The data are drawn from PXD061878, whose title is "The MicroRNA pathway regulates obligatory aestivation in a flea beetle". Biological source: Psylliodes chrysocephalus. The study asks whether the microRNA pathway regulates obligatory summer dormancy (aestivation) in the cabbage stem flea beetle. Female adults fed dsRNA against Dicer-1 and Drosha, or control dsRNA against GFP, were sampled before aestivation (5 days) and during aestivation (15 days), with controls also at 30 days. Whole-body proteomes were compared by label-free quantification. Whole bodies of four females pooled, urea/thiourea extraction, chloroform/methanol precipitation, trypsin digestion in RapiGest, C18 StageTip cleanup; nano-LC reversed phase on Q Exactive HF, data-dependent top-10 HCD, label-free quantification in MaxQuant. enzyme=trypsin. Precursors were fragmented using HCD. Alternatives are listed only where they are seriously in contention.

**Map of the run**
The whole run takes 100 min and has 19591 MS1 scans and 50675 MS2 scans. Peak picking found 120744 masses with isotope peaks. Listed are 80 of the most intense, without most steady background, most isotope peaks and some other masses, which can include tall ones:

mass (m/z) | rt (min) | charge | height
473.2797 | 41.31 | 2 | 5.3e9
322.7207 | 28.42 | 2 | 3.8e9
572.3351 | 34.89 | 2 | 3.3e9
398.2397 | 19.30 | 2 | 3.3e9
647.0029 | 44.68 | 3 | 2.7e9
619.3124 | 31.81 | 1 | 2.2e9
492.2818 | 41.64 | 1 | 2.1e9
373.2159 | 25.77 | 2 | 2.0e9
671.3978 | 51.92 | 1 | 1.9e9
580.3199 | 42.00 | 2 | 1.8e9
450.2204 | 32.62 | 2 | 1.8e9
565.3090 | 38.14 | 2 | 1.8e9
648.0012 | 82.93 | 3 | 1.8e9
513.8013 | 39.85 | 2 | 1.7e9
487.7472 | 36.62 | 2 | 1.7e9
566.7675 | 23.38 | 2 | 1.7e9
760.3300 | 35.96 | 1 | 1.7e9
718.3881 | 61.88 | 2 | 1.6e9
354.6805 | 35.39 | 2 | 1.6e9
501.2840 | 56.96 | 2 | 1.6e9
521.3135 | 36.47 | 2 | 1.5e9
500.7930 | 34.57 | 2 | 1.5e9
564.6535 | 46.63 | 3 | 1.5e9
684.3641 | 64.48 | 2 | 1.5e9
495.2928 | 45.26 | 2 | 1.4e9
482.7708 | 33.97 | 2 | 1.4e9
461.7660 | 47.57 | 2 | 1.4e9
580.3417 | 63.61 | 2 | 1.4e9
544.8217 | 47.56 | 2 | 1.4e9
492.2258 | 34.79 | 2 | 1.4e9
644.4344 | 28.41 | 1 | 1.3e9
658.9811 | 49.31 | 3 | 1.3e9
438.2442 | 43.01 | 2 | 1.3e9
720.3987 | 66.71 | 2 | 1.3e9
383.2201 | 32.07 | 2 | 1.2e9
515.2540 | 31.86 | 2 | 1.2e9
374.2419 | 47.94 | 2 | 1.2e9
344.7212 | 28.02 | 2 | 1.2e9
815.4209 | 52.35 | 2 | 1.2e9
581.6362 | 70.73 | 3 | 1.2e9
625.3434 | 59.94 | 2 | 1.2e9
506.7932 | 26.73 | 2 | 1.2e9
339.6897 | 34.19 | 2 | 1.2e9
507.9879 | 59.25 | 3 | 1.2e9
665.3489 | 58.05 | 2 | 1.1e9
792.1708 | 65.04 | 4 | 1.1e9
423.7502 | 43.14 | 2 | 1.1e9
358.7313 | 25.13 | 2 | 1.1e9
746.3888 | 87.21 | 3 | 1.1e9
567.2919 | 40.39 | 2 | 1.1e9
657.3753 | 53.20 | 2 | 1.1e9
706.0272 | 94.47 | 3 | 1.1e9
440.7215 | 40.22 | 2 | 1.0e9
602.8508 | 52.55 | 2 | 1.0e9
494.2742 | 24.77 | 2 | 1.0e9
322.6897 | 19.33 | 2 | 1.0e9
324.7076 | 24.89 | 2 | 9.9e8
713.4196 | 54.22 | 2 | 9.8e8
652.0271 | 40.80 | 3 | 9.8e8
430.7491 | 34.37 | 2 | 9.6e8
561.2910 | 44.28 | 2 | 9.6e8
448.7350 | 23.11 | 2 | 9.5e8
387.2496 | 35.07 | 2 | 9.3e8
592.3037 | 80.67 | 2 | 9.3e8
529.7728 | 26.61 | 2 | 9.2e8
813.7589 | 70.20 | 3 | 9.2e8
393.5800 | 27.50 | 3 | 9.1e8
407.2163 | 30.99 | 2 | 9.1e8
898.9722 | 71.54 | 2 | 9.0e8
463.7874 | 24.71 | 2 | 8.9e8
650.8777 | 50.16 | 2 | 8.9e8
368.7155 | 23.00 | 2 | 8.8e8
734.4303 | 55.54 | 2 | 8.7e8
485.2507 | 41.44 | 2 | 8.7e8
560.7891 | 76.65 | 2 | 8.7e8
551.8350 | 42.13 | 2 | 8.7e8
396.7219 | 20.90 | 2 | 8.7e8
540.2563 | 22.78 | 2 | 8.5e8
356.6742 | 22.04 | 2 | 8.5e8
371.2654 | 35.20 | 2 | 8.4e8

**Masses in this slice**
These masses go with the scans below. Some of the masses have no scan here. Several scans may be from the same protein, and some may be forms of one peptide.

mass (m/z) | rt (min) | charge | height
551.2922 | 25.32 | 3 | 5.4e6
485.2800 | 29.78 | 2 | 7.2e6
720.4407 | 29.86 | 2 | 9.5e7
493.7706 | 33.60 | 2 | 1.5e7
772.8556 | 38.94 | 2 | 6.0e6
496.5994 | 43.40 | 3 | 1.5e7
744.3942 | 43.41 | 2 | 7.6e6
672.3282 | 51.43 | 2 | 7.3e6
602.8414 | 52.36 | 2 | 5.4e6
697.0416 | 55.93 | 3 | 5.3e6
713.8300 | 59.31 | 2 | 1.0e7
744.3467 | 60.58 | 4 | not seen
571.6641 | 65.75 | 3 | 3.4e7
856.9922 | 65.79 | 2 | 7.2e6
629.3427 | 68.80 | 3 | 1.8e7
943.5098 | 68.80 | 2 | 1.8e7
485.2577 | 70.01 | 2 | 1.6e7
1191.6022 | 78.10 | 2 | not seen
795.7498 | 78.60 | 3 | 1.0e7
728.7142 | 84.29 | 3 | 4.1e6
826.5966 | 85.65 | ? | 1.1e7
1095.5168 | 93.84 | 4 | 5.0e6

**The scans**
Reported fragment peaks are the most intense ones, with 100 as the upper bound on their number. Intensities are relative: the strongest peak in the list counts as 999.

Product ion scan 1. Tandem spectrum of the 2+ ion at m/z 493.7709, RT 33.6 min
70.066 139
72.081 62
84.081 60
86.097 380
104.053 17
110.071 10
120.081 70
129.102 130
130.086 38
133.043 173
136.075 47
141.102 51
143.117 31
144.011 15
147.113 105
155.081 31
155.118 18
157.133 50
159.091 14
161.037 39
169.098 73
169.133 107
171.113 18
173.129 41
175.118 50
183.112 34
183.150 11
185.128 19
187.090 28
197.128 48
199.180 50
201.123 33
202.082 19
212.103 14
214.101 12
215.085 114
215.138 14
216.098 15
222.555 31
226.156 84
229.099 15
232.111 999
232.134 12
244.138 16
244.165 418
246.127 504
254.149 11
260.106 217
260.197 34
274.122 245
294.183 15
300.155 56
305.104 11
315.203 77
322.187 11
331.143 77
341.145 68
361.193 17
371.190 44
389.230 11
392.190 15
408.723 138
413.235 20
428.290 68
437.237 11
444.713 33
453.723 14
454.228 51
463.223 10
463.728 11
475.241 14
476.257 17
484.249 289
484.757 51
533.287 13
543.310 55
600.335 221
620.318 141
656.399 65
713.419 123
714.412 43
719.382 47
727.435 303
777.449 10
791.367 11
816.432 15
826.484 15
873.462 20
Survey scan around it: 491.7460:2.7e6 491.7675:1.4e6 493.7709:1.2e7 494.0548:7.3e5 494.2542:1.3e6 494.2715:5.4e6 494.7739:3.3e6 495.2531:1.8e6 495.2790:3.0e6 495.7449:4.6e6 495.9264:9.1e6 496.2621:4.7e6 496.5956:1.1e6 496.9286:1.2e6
Assignment: C(cam)VALDLAPK (confidence 99%)
Peak labels: y(1) +K (147.11); y(2) +P (244.17); y(3) +A (315.20); y(4) +L (428.29); y(5) +D (543.31); y(6) +L (656.40); y(7) +A (727.44); b(2) +C(cam)V (260.11); b(3) +A (331.14); y(1)-H2O (129.10); y(1)-NH3 (130.09); y(2)-H2O (226.16); a(1) (133.04); a(2) (232.11); internal AP-CO (141.10); internal VA-CO (143.12); internal AL-CO (157.13); internal AP (169.10); internal VA (171.11); internal AL (185.13); internal ALD (300.16); P immonium (70.07); V immonium (72.08); K-NH3 immonium (84.08); L/I immonium (86.10)

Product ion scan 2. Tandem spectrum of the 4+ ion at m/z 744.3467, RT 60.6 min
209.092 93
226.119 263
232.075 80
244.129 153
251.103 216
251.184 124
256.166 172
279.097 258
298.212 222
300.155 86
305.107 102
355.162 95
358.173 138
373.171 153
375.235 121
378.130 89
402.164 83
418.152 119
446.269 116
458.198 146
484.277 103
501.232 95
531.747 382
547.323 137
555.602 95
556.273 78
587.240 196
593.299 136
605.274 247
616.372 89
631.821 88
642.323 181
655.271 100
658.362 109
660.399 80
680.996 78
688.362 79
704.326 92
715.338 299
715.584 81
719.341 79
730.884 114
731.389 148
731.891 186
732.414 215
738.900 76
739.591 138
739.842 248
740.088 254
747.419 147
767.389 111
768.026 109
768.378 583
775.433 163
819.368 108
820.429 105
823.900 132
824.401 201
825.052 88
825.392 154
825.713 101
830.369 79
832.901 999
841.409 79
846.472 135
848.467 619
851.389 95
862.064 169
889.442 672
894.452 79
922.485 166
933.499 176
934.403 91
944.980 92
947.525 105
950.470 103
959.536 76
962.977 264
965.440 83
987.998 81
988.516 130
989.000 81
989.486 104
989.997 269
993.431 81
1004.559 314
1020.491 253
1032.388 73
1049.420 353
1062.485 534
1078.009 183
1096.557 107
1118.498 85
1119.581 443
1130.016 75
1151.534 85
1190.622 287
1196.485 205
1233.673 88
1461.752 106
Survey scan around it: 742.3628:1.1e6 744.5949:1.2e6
Assignment: unidentified

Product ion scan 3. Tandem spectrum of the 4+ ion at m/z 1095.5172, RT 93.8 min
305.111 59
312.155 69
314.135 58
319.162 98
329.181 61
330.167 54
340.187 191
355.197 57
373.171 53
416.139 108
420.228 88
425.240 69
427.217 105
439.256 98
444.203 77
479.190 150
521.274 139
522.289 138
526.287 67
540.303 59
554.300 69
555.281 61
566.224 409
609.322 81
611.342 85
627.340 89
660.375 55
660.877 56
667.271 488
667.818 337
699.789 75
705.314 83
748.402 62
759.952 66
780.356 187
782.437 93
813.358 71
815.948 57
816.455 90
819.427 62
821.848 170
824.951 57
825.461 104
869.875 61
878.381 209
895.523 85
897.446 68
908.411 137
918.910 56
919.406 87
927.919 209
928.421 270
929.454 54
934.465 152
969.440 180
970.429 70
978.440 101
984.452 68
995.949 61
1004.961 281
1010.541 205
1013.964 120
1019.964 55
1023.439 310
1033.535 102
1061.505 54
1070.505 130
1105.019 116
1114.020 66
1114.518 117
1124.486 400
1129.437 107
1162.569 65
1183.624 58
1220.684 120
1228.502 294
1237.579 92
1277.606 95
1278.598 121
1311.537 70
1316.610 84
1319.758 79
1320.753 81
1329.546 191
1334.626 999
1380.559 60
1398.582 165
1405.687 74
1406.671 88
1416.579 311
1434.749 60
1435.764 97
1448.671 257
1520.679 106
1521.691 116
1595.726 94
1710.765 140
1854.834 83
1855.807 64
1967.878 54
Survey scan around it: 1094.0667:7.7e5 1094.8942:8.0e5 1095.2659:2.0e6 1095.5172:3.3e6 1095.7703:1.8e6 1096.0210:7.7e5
Assignment: unknown

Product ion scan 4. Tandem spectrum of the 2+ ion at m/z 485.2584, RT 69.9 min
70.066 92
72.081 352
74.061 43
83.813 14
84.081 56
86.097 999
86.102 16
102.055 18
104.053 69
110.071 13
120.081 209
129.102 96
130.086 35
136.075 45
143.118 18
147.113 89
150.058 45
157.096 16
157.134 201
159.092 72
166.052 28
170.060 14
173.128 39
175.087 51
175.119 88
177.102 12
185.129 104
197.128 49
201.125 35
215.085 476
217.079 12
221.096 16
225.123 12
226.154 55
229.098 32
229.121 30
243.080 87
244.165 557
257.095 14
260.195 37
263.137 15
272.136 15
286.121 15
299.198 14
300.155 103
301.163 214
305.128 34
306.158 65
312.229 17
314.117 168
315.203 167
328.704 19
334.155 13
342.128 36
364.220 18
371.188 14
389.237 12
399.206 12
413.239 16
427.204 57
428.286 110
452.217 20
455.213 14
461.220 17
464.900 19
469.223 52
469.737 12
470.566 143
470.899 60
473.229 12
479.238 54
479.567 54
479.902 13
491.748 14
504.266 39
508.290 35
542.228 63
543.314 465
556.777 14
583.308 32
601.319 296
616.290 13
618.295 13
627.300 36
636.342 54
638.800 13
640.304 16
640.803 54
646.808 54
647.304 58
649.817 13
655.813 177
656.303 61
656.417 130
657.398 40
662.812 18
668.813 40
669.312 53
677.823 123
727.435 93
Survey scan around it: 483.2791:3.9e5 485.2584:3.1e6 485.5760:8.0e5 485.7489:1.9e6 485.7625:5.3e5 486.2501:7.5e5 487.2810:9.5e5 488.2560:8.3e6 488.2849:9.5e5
Relative to scan 1, this peptide measures about 17.02 Da lighter. The peaks in common include that scan's y(1), y(2), y(3), y(4), y(5) and y(7). Shifted by that mass: scan 1's b(2) to 243.08, b(3) to 314.12.
Assignment: C(pyrocam)VALDLAPK (confidence 75%) or anything else (confidence 25%)
Peak labels: y(1) +K (147.11); y(2) +P (244.17); y(3) +A (315.20); y(4) +L (428.29); y(5) +D (543.31); y(6)^2 +L (328.70); y(7) +A (727.44); y(7)^2 (364.22); b(2) +C(pyrocam)V (243.08); b(3) +A (314.12); b(4) +L (427.20); b(5) +D (542.23); y(1)-H2O (129.10); y(1)-NH3 (130.09); y(2)-H2O (226.15); a(2) (215.09); a(3) (286.12); a(4) (399.21); internal AL-CO (157.13); internal AL (185.13); internal ALD (300.16); internal ALDL (413.24); P immonium (70.07); V immonium (72.08); K-NH3 immonium (84.08); L/I immonium (86.10)

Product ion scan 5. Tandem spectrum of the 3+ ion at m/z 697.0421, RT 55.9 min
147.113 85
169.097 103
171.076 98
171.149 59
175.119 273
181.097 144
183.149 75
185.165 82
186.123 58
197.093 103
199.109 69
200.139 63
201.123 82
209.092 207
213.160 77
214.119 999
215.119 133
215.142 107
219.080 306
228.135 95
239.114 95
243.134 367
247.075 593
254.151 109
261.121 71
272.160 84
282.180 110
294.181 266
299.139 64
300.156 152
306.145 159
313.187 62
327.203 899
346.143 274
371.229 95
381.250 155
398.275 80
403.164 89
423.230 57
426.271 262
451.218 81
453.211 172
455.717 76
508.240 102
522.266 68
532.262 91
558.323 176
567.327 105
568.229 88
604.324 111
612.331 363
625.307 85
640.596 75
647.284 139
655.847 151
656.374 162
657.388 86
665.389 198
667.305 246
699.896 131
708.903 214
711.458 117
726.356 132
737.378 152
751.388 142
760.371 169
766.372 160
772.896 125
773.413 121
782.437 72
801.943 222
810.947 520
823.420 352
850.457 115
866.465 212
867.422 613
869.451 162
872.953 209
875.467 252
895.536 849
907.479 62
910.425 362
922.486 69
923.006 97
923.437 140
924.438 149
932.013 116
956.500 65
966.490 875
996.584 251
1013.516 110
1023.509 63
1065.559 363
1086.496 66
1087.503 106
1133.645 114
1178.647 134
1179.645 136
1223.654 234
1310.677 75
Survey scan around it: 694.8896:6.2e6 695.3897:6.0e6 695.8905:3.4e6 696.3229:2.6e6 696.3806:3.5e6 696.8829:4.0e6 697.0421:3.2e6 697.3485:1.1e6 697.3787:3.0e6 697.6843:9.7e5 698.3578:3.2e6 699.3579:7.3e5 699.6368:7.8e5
Assignment: EPLEGFSPVHTPSPVNIIR (confidence 99%)
Peak labels: y(1) +R (175.12); y(6) (711.46); y(8) +PS (895.54); y(9) +T (996.58); y(10) +H (1133.65); y(10)^2 (567.33); y(12)^2 +PV (665.39); y(13)^2 +S (708.90); y(14)^2 +F (782.44); y(15)^2 +G (810.95); y(16)^2 +E (875.47); y(17)^2 +L (932.01); y(10)-H2O^2 (558.32); y(13)-H2O^2 (699.90); y(15)-H2O^2 (801.94); y(16)-H2O^2 (866.47); y(17)-H2O^2 (923.01); b(2)-H2O (209.09); b(4)-H2O (451.22); b(5)-H2O (508.24); a(2) (199.11); internal LEG (300.16); internal VNI (327.20)

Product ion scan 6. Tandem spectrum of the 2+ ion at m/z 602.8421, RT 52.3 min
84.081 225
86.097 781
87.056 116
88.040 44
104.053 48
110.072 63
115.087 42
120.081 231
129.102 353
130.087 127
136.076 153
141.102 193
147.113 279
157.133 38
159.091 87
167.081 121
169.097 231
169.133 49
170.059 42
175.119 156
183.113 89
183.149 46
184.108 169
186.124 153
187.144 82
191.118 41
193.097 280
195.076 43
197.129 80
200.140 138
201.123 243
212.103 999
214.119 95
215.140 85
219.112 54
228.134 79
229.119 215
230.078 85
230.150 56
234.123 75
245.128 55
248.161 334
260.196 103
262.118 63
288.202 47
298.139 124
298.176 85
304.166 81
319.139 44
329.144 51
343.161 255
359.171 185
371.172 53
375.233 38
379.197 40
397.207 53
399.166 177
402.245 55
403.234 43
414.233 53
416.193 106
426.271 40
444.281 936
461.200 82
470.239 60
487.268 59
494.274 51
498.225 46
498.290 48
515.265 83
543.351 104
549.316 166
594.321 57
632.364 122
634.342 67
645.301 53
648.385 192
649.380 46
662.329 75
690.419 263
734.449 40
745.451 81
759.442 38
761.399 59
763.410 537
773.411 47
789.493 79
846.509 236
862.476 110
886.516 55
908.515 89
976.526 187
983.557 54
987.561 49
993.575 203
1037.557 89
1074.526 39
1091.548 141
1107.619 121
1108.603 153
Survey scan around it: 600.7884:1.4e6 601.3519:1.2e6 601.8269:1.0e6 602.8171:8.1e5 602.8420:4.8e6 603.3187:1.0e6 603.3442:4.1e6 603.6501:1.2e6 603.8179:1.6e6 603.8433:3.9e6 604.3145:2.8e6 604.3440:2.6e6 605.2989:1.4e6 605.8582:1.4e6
Assignment: PNFGVFVPVTK (confidence 99%)
Peak labels: y(1) +K (147.11); y(2) +T (248.16); y(4) +PV (444.28); y(5) +V (543.35); y(6) +F (690.42); y(7) +V (789.49); y(8) +G (846.51); y(9) +F (993.58); y(10) +N (1107.62); b(2) +PN (212.10); b(3) +F (359.17); b(4) +G (416.19); b(5) +V (515.27); b(6) +F (662.33); b(7) +V (761.40); y(1)-H2O (129.10); y(1)-NH3 (130.09); y(2)-H2O (230.15); y(4)-H2O (426.27); b(2)-NH3 (195.08); b(4)-NH3 (399.17); b(6)-NH3 (645.30); a(2) (184.11); a(5) (487.27); parent-NH3^2 (594.32); internal PVT (298.18); internal FGV (304.17); internal NFG (319.14); internal GVFV (403.23); K-NH3 immonium (84.08); N immonium (87.06); F immonium (120.08)

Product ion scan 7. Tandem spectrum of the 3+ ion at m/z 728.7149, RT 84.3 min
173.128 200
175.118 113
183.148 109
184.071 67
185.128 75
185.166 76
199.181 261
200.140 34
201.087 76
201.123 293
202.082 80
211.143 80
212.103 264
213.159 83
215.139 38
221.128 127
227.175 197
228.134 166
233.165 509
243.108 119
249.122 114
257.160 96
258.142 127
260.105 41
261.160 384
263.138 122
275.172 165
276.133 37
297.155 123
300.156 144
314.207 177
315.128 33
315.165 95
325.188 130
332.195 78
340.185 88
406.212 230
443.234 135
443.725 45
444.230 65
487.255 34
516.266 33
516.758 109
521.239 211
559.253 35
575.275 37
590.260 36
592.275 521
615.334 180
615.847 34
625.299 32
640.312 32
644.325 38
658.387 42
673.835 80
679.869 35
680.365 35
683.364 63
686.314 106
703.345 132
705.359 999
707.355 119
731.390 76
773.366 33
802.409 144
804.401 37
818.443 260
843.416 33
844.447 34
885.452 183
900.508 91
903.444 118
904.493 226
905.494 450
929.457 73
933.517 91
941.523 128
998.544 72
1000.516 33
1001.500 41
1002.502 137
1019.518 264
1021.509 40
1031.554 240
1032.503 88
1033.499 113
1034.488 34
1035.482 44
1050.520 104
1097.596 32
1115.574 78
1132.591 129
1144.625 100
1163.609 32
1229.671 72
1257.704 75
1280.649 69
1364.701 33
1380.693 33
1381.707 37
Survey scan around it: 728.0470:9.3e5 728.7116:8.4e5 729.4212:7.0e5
Assignment: LFAENQVTFLNSIIADMQK with an M+2 precursor (confidence 99%)
Peak labels: y(2) +QK (275.17); y(3) +M (406.21); y(4) +D (521.24); y(5) +A (592.28); y(6) +I (705.36); y(7) +I (818.44); y(9) +NS (1019.52); y(10) +L (1132.59); b(2) +LF (261.16); b(3) +A (332.20); b(5) +EN (575.28); b(6) +Q (703.35); b(7) +V (802.41); b(9) +TF (1050.52); b(10) +L (1163.61); y(2)-H2O (257.16); y(2)-NH3 (258.14); y(8)-H2O^2 (444.23); y(9)-H2O (1001.50); y(9)-NH3 (1002.50); y(10)-NH3 (1115.57); y(13)-H2O^2 (731.39); b(4)-H2O (443.23); b(6)-NH3 (686.31); b(8)-H2O (885.45); b(9)-H2O (1032.50); b(9)-NH3 (1033.50); a(2) (233.17); internal VT-CO (173.13); internal NS-H2O (184.07); internal IA (185.13); internal II-CO (199.18); internal QV-CO (200.14); internal AE (201.09); internal VT (201.12); internal NS (202.08); internal TF-CO (221.13); internal II (227.18); internal QV (228.13); internal NQ (243.11); internal TF (249.12); internal MQ (260.11); internal LNS-H2O (297.16); internal IAD (300.16); internal SII (314.21); internal AEN (315.13); internal LNS (315.17)

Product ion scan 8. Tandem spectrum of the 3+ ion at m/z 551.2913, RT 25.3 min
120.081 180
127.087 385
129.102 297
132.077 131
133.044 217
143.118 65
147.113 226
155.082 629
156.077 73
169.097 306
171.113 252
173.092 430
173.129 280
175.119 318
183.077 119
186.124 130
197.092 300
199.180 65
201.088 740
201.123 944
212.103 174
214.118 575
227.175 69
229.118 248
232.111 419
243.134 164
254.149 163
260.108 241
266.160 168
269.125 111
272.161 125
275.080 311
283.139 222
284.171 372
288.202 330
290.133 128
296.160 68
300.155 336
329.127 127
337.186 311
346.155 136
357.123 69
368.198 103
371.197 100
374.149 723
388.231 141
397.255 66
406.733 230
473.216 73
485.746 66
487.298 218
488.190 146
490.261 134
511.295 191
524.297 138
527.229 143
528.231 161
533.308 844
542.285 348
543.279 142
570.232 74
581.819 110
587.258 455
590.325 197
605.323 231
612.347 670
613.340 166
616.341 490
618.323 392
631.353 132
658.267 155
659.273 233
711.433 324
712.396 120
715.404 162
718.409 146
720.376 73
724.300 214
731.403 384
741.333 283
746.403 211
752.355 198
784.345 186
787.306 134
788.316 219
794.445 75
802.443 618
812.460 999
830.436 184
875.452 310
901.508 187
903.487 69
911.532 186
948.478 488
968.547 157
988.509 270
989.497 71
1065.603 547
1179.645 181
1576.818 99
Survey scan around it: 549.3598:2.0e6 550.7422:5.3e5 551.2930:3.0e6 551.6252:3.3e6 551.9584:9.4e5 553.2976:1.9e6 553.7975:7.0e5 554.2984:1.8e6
Assignment: VNC(cam)VNPGVTVTNLHK (confidence 99%)
Peak labels: y(1) +K (147.11); y(2) +H (284.17); y(3) +L (397.26); y(4) +N (511.30); y(5) +T (612.35); y(7) +TV (812.46); y(7)^2 (406.73); y(8) +V (911.53); y(9) +G (968.55); y(10) +P (1065.60); y(10)^2 (533.31); y(11) +N (1179.65); y(11)^2 (590.33); b(2) +VN (214.12); b(3) +C(cam) (374.15); b(4) +V (473.22); b(5) +N (587.26); b(7) +PG (741.33); y(1)-H2O (129.10); y(2)-H2O (266.16); y(7)-H2O (794.45); y(10)-H2O^2 (524.30); y(11)-NH3^2 (581.82); y(12)-NH3^2 (631.35); b(2)-NH3 (197.09); b(3)-NH3 (357.12); b(5)-NH3 (570.23); b(7)-NH3 (724.30); a(2) (186.12); a(3) (346.16); internal PGV (254.15); internal NPG (269.13); internal NC(cam)VN (488.19); C(cam) immonium (133.04)
Probably co-isolated: LGTDVEVVNR [z=2] - b(2) (171.11); y(1) (175.12); b(3) (272.16); y(3) (388.23); y(4) (487.30); y(5) (616.34); y(6) (715.40); y(7) (830.44); y(9) (988.51)

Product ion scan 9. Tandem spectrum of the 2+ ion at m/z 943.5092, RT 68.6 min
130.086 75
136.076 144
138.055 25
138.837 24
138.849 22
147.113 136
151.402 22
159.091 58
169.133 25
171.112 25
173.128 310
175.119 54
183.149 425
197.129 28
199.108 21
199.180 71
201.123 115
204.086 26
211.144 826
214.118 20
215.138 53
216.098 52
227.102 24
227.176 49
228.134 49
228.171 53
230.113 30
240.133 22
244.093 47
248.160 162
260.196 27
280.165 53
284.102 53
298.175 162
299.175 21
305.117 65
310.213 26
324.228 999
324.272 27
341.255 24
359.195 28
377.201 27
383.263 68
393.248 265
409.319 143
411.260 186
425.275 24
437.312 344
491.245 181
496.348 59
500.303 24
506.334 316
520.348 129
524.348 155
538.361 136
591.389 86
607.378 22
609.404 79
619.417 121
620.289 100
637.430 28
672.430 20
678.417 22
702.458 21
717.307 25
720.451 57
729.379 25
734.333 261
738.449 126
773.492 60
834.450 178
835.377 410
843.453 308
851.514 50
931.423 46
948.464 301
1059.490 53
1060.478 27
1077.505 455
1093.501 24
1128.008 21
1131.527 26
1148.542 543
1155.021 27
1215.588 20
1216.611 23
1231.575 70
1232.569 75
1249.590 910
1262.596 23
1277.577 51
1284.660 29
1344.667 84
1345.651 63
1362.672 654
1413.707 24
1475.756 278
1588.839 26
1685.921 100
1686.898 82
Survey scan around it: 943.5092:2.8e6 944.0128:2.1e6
Assignment: SIPLLLTAELTNENETK (confidence 99%)
Peak labels: y(1) +K (147.11); y(2) +T (248.16); y(3) +E (377.20); y(4) +N (491.25); y(5) +E (620.29); y(6) +N (734.33); y(7) +T (835.38); y(8) +L (948.46); y(9) +E (1077.51); y(10) +A (1148.54); y(11) +T (1249.59); y(12) +L (1362.67); y(13) +L (1475.76); y(14) +L (1588.84); y(15)^2 +P (843.45); b(2) +SI (201.12); b(3) +P (298.18); b(4) +L (411.26); b(5) +L (524.35); b(6) +L (637.43); y(1)-NH3 (130.09); y(3)-H2O (359.20); y(6)-NH3 (717.31); y(9)-H2O (1059.49); y(9)-NH3 (1060.48); y(11)-H2O (1231.58); y(11)-NH3 (1232.57); y(12)-H2O (1344.67); y(12)-NH3 (1345.65); y(13)-H2O^2 (729.38); y(15)-H2O^2 (834.45); b(3)-H2O (280.17); b(4)-H2O (393.25); b(5)-H2O (506.33); b(6)-H2O (619.42); a(2) (173.13); a(4) (383.26); a(5) (496.35); internal IP-CO (183.15); internal LT-H2O (197.13); internal LL-CO (199.18); internal IP (211.14); internal LT (215.14); internal TN (216.10); internal LL (227.18); internal NE (244.09); internal IPL (324.23); internal IPLL (437.31); internal PLLLT (538.36)

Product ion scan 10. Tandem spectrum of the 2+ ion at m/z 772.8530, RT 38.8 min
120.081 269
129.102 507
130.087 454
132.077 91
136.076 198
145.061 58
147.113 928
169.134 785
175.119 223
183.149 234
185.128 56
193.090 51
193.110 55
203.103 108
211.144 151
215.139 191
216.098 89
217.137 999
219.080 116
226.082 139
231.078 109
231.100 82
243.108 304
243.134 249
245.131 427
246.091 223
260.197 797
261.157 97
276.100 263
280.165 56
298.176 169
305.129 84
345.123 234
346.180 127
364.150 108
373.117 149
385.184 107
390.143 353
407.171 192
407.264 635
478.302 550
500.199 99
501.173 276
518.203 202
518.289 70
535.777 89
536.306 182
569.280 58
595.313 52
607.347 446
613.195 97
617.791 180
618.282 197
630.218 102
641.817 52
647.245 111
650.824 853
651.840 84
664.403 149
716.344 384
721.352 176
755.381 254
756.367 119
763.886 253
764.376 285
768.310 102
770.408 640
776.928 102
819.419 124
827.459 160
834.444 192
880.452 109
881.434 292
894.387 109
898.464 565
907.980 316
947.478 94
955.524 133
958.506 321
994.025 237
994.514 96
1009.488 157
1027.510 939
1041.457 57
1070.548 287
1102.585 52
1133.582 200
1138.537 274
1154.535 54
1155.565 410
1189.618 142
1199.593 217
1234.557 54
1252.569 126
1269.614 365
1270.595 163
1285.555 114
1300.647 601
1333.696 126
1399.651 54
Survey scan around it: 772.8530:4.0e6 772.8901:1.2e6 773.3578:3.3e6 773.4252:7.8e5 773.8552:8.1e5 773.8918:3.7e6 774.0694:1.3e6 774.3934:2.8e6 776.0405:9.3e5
Assignment: SGMNQEQYEAFIK (confidence 99%)
Peak labels: y(1) +K (147.11); y(2) +I (260.20); y(3) +F (407.26); y(4) +A (478.30); y(5) +E (607.35); y(6) +Y (770.41); y(7) +Q (898.46); y(8) +E (1027.51); y(9) +Q (1155.57); y(10) +N (1269.61); b(2) +SG (145.06); b(3) +M (276.10); b(4) +N (390.14); b(5) +Q (518.20); b(6) +E (647.25); y(1)-H2O (129.10); y(1)-NH3 (130.09); y(7)-H2O (880.45); y(7)-NH3 (881.43); y(9)-NH3 (1138.54); y(9)-H2O^2 (569.28); b(4)-NH3 (373.12); b(5)-NH3 (501.17); b(6)-NH3 (630.22); internal NQ (243.11); internal MN (246.09); internal FI (261.16); internal YEA (364.15); F immonium (120.08); Y immonium (136.08)

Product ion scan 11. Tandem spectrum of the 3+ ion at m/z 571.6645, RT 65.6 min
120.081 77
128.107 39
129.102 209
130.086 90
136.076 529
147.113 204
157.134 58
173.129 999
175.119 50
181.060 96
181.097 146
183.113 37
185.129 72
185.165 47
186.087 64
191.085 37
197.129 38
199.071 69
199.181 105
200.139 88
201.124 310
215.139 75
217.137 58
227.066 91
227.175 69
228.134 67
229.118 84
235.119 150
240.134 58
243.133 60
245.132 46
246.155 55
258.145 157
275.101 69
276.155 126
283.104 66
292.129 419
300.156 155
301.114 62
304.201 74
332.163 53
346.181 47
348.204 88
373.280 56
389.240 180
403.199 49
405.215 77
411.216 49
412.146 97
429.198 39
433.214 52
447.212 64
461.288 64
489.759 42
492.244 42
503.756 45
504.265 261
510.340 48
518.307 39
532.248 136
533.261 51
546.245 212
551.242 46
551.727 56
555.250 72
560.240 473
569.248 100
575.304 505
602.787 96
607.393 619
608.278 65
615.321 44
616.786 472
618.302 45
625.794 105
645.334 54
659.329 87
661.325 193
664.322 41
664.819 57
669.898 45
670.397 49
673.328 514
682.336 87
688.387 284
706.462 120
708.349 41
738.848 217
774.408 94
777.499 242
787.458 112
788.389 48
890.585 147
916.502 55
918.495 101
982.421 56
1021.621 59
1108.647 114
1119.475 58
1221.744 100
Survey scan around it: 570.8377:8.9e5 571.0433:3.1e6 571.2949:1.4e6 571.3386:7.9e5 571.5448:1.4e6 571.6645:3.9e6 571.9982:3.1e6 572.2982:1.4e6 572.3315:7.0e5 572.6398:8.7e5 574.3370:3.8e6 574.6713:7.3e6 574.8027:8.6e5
Assignment: SIYQLSMLAVPHLIK (confidence 99%)
Peak labels: y(1) +K (147.11); y(3) +LI (373.28); y(4) +H (510.34); y(5) +P (607.39); y(5)^2 (304.20); y(6) +V (706.46); y(7) +A (777.50); y(8) +L (890.59); y(9) +M (1021.62); y(10) +S (1108.65); y(11) +L (1221.74); b(2) +SI (201.12); b(4) +YQ (492.24); y(1)-H2O (129.10); y(1)-NH3 (130.09); b(2)-H2O (183.11); b(3)-H2O (346.18); a(2) (173.13); internal LSM (332.16); internal PHL (348.20); internal SMLA (403.20); internal IYQ (405.22); internal PHLI (461.29); Y immonium (136.08)

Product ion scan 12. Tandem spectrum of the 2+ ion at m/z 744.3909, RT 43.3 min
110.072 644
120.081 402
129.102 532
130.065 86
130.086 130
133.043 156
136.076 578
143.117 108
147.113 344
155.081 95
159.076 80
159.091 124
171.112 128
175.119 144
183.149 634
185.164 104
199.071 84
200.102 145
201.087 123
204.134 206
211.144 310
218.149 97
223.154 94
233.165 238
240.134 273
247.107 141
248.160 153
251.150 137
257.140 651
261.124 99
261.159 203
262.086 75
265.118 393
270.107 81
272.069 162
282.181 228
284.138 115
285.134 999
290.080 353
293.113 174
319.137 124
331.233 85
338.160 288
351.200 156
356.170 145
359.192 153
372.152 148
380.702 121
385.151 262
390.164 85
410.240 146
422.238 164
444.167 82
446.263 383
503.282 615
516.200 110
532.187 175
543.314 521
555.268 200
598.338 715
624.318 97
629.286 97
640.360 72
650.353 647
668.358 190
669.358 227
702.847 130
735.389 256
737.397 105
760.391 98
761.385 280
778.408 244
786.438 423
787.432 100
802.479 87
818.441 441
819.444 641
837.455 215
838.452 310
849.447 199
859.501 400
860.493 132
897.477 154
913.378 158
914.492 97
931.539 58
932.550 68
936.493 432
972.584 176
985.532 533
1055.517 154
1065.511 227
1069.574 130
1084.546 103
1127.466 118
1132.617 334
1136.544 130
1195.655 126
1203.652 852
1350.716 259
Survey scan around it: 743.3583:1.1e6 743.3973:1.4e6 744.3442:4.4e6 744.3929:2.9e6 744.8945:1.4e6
Assignment: HFAC(cam)LGATLALTGR (confidence 99%)
Peak labels: y(1) +R (175.12); y(8) (802.48); y(9) +G (859.50); y(10) +L (972.58); y(11) +C(cam) (1132.62); y(12) +A (1203.65); y(13) +F (1350.72); b(2) +HF (285.13); b(3) +A (356.17); b(4) +C(cam) (516.20); b(5) +L (629.29); b(3)-H2O (338.16); a(2) (257.14); parent-H2O^2 (735.39); H immonium (110.07); F immonium (120.08); C(cam) immonium (133.04)

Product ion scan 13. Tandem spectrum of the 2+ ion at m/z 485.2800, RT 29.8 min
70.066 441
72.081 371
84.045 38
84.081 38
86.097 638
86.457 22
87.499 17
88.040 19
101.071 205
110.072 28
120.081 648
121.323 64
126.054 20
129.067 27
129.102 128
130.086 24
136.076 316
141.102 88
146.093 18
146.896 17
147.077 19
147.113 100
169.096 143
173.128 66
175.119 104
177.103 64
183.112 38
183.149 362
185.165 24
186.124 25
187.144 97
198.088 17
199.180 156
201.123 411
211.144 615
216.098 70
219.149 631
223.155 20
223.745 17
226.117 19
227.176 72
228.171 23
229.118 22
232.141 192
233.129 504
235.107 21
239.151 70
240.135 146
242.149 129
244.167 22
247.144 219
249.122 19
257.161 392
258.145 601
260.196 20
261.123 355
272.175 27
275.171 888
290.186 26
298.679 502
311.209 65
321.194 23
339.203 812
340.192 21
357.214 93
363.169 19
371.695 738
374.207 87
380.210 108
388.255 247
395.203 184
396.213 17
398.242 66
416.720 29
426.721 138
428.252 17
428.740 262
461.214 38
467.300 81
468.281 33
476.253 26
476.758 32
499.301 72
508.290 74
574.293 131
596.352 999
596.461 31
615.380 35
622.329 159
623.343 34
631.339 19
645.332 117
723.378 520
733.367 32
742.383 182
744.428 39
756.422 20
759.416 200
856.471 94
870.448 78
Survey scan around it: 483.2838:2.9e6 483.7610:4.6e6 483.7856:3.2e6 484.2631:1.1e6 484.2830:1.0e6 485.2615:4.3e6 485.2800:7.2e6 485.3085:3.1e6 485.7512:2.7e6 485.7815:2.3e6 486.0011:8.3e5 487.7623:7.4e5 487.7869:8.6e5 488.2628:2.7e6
Assignment: IPYPGGPIR (confidence 50%) or anything else (confidence 50%)
Peak labels: y(1) +R (175.12); y(5) (499.30); y(6) +P (596.35); y(6)^2 (298.68); y(7) +Y (759.42); y(7)^2 (380.21); y(8) +P (856.47); y(8)^2 (428.74); b(2) +IP (211.14); b(3) +Y (374.21); y(7)-NH3 (742.38); y(7)-NH3^2 (371.70); a(2) (183.15); P immonium (70.07); L/I immonium (86.10); Y immonium (136.08)
Probably co-isolated: VFTNLYGR [z=2] - y(2) (232.14); b(2) (247.14); y(3) (395.20); y(4) (508.29); y(5) (622.33); y(6) (723.38); y(7) (870.45)

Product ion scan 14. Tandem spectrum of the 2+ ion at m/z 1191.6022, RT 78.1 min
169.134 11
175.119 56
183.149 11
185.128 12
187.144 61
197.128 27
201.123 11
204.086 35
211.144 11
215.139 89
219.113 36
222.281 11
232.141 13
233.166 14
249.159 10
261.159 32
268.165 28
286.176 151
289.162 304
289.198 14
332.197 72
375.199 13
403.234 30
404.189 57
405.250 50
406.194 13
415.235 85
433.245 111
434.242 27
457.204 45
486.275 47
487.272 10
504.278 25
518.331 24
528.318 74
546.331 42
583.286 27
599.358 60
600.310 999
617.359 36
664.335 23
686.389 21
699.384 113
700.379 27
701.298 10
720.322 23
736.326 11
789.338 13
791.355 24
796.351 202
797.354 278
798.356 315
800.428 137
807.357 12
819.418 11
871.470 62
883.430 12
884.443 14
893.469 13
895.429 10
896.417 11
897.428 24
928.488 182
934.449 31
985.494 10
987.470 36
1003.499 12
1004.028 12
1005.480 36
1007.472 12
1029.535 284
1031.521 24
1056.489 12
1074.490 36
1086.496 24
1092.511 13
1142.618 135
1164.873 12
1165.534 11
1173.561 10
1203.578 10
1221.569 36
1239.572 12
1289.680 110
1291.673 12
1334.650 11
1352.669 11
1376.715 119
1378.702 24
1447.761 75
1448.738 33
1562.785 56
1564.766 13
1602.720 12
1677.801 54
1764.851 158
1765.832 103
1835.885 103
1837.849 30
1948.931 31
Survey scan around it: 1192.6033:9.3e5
Assignment: TIAFLASDDASFITGATVPVDGGR with an M+1 precursor (confidence 99%)
Peak labels: y(1) +R (175.12); y(2) +G (232.14); y(3) +G (289.16); y(4) +D (404.19); y(6) +PV (600.31); y(7) +V (699.38); y(8) +T (800.43); y(9) +A (871.47); y(10) +G (928.49); y(11) +T (1029.54); y(12) +I (1142.62); y(13) +F (1289.68); y(14) +S (1376.72); y(15) +A (1447.76); y(16) +D (1562.79); y(17) +D (1677.80); y(18) +S (1764.85); y(19) +A (1835.89); y(20) +L (1948.93); b(2) +TI (215.14); b(3) +A (286.18); b(4) +F (433.25); b(5) +L (546.33); b(6) +A (617.36); b(8) +SD (819.42); b(9) +D (934.45); b(10) +A (1005.48); b(11) +S (1092.51); b(12) +F (1239.57); b(13) +I (1352.67); y(6)-NH3 (583.29); b(2)-H2O (197.13); b(3)-H2O (268.17); b(4)-H2O (415.24); b(5)-H2O (528.32); b(6)-H2O (599.36); b(7)-H2O (686.39); b(10)-H2O (987.47); b(11)-H2O (1074.49); b(12)-H2O (1221.57); b(13)-H2O (1334.65); a(2) (187.14); a(4) (405.25); a(5) (518.33); internal IA (185.13); internal TV (201.12); internal AF (219.11); internal FL-CO (233.17); internal FL (261.16); internal IAF (332.20); internal AFLA (403.23)

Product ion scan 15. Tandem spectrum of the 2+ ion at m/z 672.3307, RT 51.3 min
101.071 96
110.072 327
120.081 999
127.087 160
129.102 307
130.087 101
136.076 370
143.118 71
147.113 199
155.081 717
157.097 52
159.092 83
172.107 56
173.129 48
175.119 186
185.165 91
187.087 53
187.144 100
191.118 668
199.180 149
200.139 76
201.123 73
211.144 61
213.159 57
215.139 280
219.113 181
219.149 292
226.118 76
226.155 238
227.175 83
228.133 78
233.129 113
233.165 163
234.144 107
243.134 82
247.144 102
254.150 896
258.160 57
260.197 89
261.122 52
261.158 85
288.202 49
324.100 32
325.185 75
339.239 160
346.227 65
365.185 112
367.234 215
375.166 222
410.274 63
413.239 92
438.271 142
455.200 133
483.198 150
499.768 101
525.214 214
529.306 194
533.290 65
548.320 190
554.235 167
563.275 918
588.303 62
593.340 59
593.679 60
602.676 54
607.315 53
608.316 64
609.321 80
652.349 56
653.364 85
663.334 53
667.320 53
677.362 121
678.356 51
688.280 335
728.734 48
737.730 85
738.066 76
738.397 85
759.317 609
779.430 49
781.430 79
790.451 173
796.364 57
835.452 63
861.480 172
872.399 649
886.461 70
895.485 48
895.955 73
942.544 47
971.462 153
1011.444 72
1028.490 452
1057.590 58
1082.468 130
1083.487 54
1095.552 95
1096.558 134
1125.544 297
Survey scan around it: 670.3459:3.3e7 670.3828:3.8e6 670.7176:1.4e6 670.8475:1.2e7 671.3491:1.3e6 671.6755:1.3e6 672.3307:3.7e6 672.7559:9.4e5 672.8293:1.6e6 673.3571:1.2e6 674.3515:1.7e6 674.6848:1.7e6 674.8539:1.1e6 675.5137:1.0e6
Assignment: AFPGVLAYC(cam)MSK (confidence 99%)
Peak labels: y(1) +K (147.11); y(2) +S (234.14); y(3) +M (365.19); y(4) +C(cam) (525.21); y(5) +Y (688.28); y(6) +A (759.32); y(7) +L (872.40); y(8) +V (971.46); y(9) +G (1028.49); y(10) +P (1125.54); y(10)^2 (563.28); b(2) +AF (219.11); y(1)-H2O (129.10); y(1)-NH3 (130.09); a(2) (191.12); internal PGV (254.15); internal PGVL (367.23); internal PGVLA (438.27); F immonium (120.08); Y immonium (136.08)

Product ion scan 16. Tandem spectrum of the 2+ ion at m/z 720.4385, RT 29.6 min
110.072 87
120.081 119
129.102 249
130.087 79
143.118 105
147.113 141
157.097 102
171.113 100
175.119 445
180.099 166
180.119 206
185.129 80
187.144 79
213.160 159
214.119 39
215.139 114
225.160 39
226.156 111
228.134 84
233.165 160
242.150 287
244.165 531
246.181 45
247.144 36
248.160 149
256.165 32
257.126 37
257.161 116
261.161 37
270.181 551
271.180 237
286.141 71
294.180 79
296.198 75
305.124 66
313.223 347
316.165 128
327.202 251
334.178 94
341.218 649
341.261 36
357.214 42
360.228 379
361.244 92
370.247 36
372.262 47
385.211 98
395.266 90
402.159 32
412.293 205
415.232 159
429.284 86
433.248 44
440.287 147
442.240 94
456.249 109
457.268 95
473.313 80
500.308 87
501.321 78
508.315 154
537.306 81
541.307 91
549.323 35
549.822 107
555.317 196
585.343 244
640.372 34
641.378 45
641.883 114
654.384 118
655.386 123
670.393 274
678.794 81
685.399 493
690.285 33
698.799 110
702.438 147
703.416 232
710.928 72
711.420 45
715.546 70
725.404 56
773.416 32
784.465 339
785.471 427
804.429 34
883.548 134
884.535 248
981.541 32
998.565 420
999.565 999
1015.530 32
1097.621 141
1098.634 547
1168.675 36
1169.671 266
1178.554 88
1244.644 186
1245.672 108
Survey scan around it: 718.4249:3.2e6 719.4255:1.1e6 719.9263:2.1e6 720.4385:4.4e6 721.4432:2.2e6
Assignment: unidentified

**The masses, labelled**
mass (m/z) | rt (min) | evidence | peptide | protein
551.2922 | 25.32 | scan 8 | VNC(cam)VNPGVTVTNLHK | Ketoreductase domain-containing protein (A0A9P0GHW1)
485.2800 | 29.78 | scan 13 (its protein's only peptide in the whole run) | IPYPGGPIR (uncertain) | diacylglycerol cholinephosphotransferase (A0A9P0CJ38), if the peptide is right (rests on one peptide)
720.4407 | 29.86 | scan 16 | unlabelled | -
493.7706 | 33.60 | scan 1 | C(cam)VALDLAPK | Ketoreductase domain-containing protein (A0A9P0GHW1)
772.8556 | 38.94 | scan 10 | SGMNQEQYEAFIK | Ketoreductase domain-containing protein (A0A9P0GHW1)
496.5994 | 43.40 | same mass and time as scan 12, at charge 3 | HFAC(cam)LGATLALTGR | Ketoreductase domain-containing protein (A0A9P0GHW1)
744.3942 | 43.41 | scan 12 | HFAC(cam)LGATLALTGR | Ketoreductase domain-containing protein (A0A9P0GHW1)
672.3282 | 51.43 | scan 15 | AFPGVLAYC(cam)MSK | Ketoreductase domain-containing protein (A0A9P0GHW1)
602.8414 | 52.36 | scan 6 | PNFGVFVPVTK | CAP-Gly domain-containing protein (A0A9P0CV87)
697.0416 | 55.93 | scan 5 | EPLEGFSPVHTPSPVNIIR | CAP-Gly domain-containing protein (A0A9P0CV87)
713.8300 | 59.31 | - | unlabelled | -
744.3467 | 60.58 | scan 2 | unlabelled | -
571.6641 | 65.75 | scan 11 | SIYQLSMLAVPHLIK | Ketoreductase domain-containing protein (A0A9P0GHW1)
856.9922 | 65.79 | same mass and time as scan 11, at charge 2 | SIYQLSMLAVPHLIK | Ketoreductase domain-containing protein (A0A9P0GHW1)
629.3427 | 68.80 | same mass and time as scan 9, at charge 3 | SIPLLLTAELTNENETK | Ketoreductase domain-containing protein (A0A9P0GHW1)
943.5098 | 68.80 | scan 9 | SIPLLLTAELTNENETK | Ketoreductase domain-containing protein (A0A9P0GHW1)
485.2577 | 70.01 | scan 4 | C(pyrocam)VALDLAPK (uncertain) | Ketoreductase domain-containing protein (A0A9P0GHW1), if the peptide is right
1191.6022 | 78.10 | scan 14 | TIAFLASDDASFITGATVPVDGGR with an M+1 precursor | Ketoreductase domain-containing protein (A0A9P0GHW1)
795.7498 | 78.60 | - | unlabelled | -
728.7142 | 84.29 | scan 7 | LFAENQVTFLNSIIADMQK with an M+2 precursor | CAP-Gly domain-containing protein (A0A9P0CV87)
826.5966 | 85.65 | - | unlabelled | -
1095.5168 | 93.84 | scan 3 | unlabelled | -

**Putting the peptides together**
- Scans 1, 8, 9, 10, 11, 12, 14 and 15: 8 peptides of Ketoreductase domain-containing protein (PSYICH_LOCUS14871, A0A9P0GHW1). These scans cover residues 24-37, 53-69, 115-129, 145-156, 165-173, 177-191, 193-205 and 225-248 of its 254 residues. Scan 4 may belong here too.
- Scans 5, 6 and 7: 3 peptides of CAP-Gly domain-containing protein (PSYICH_LOCUS9018, A0A9P0CV87). These scans cover residues 162-180, 275-285 and 1567-1585 of its 1689 residues.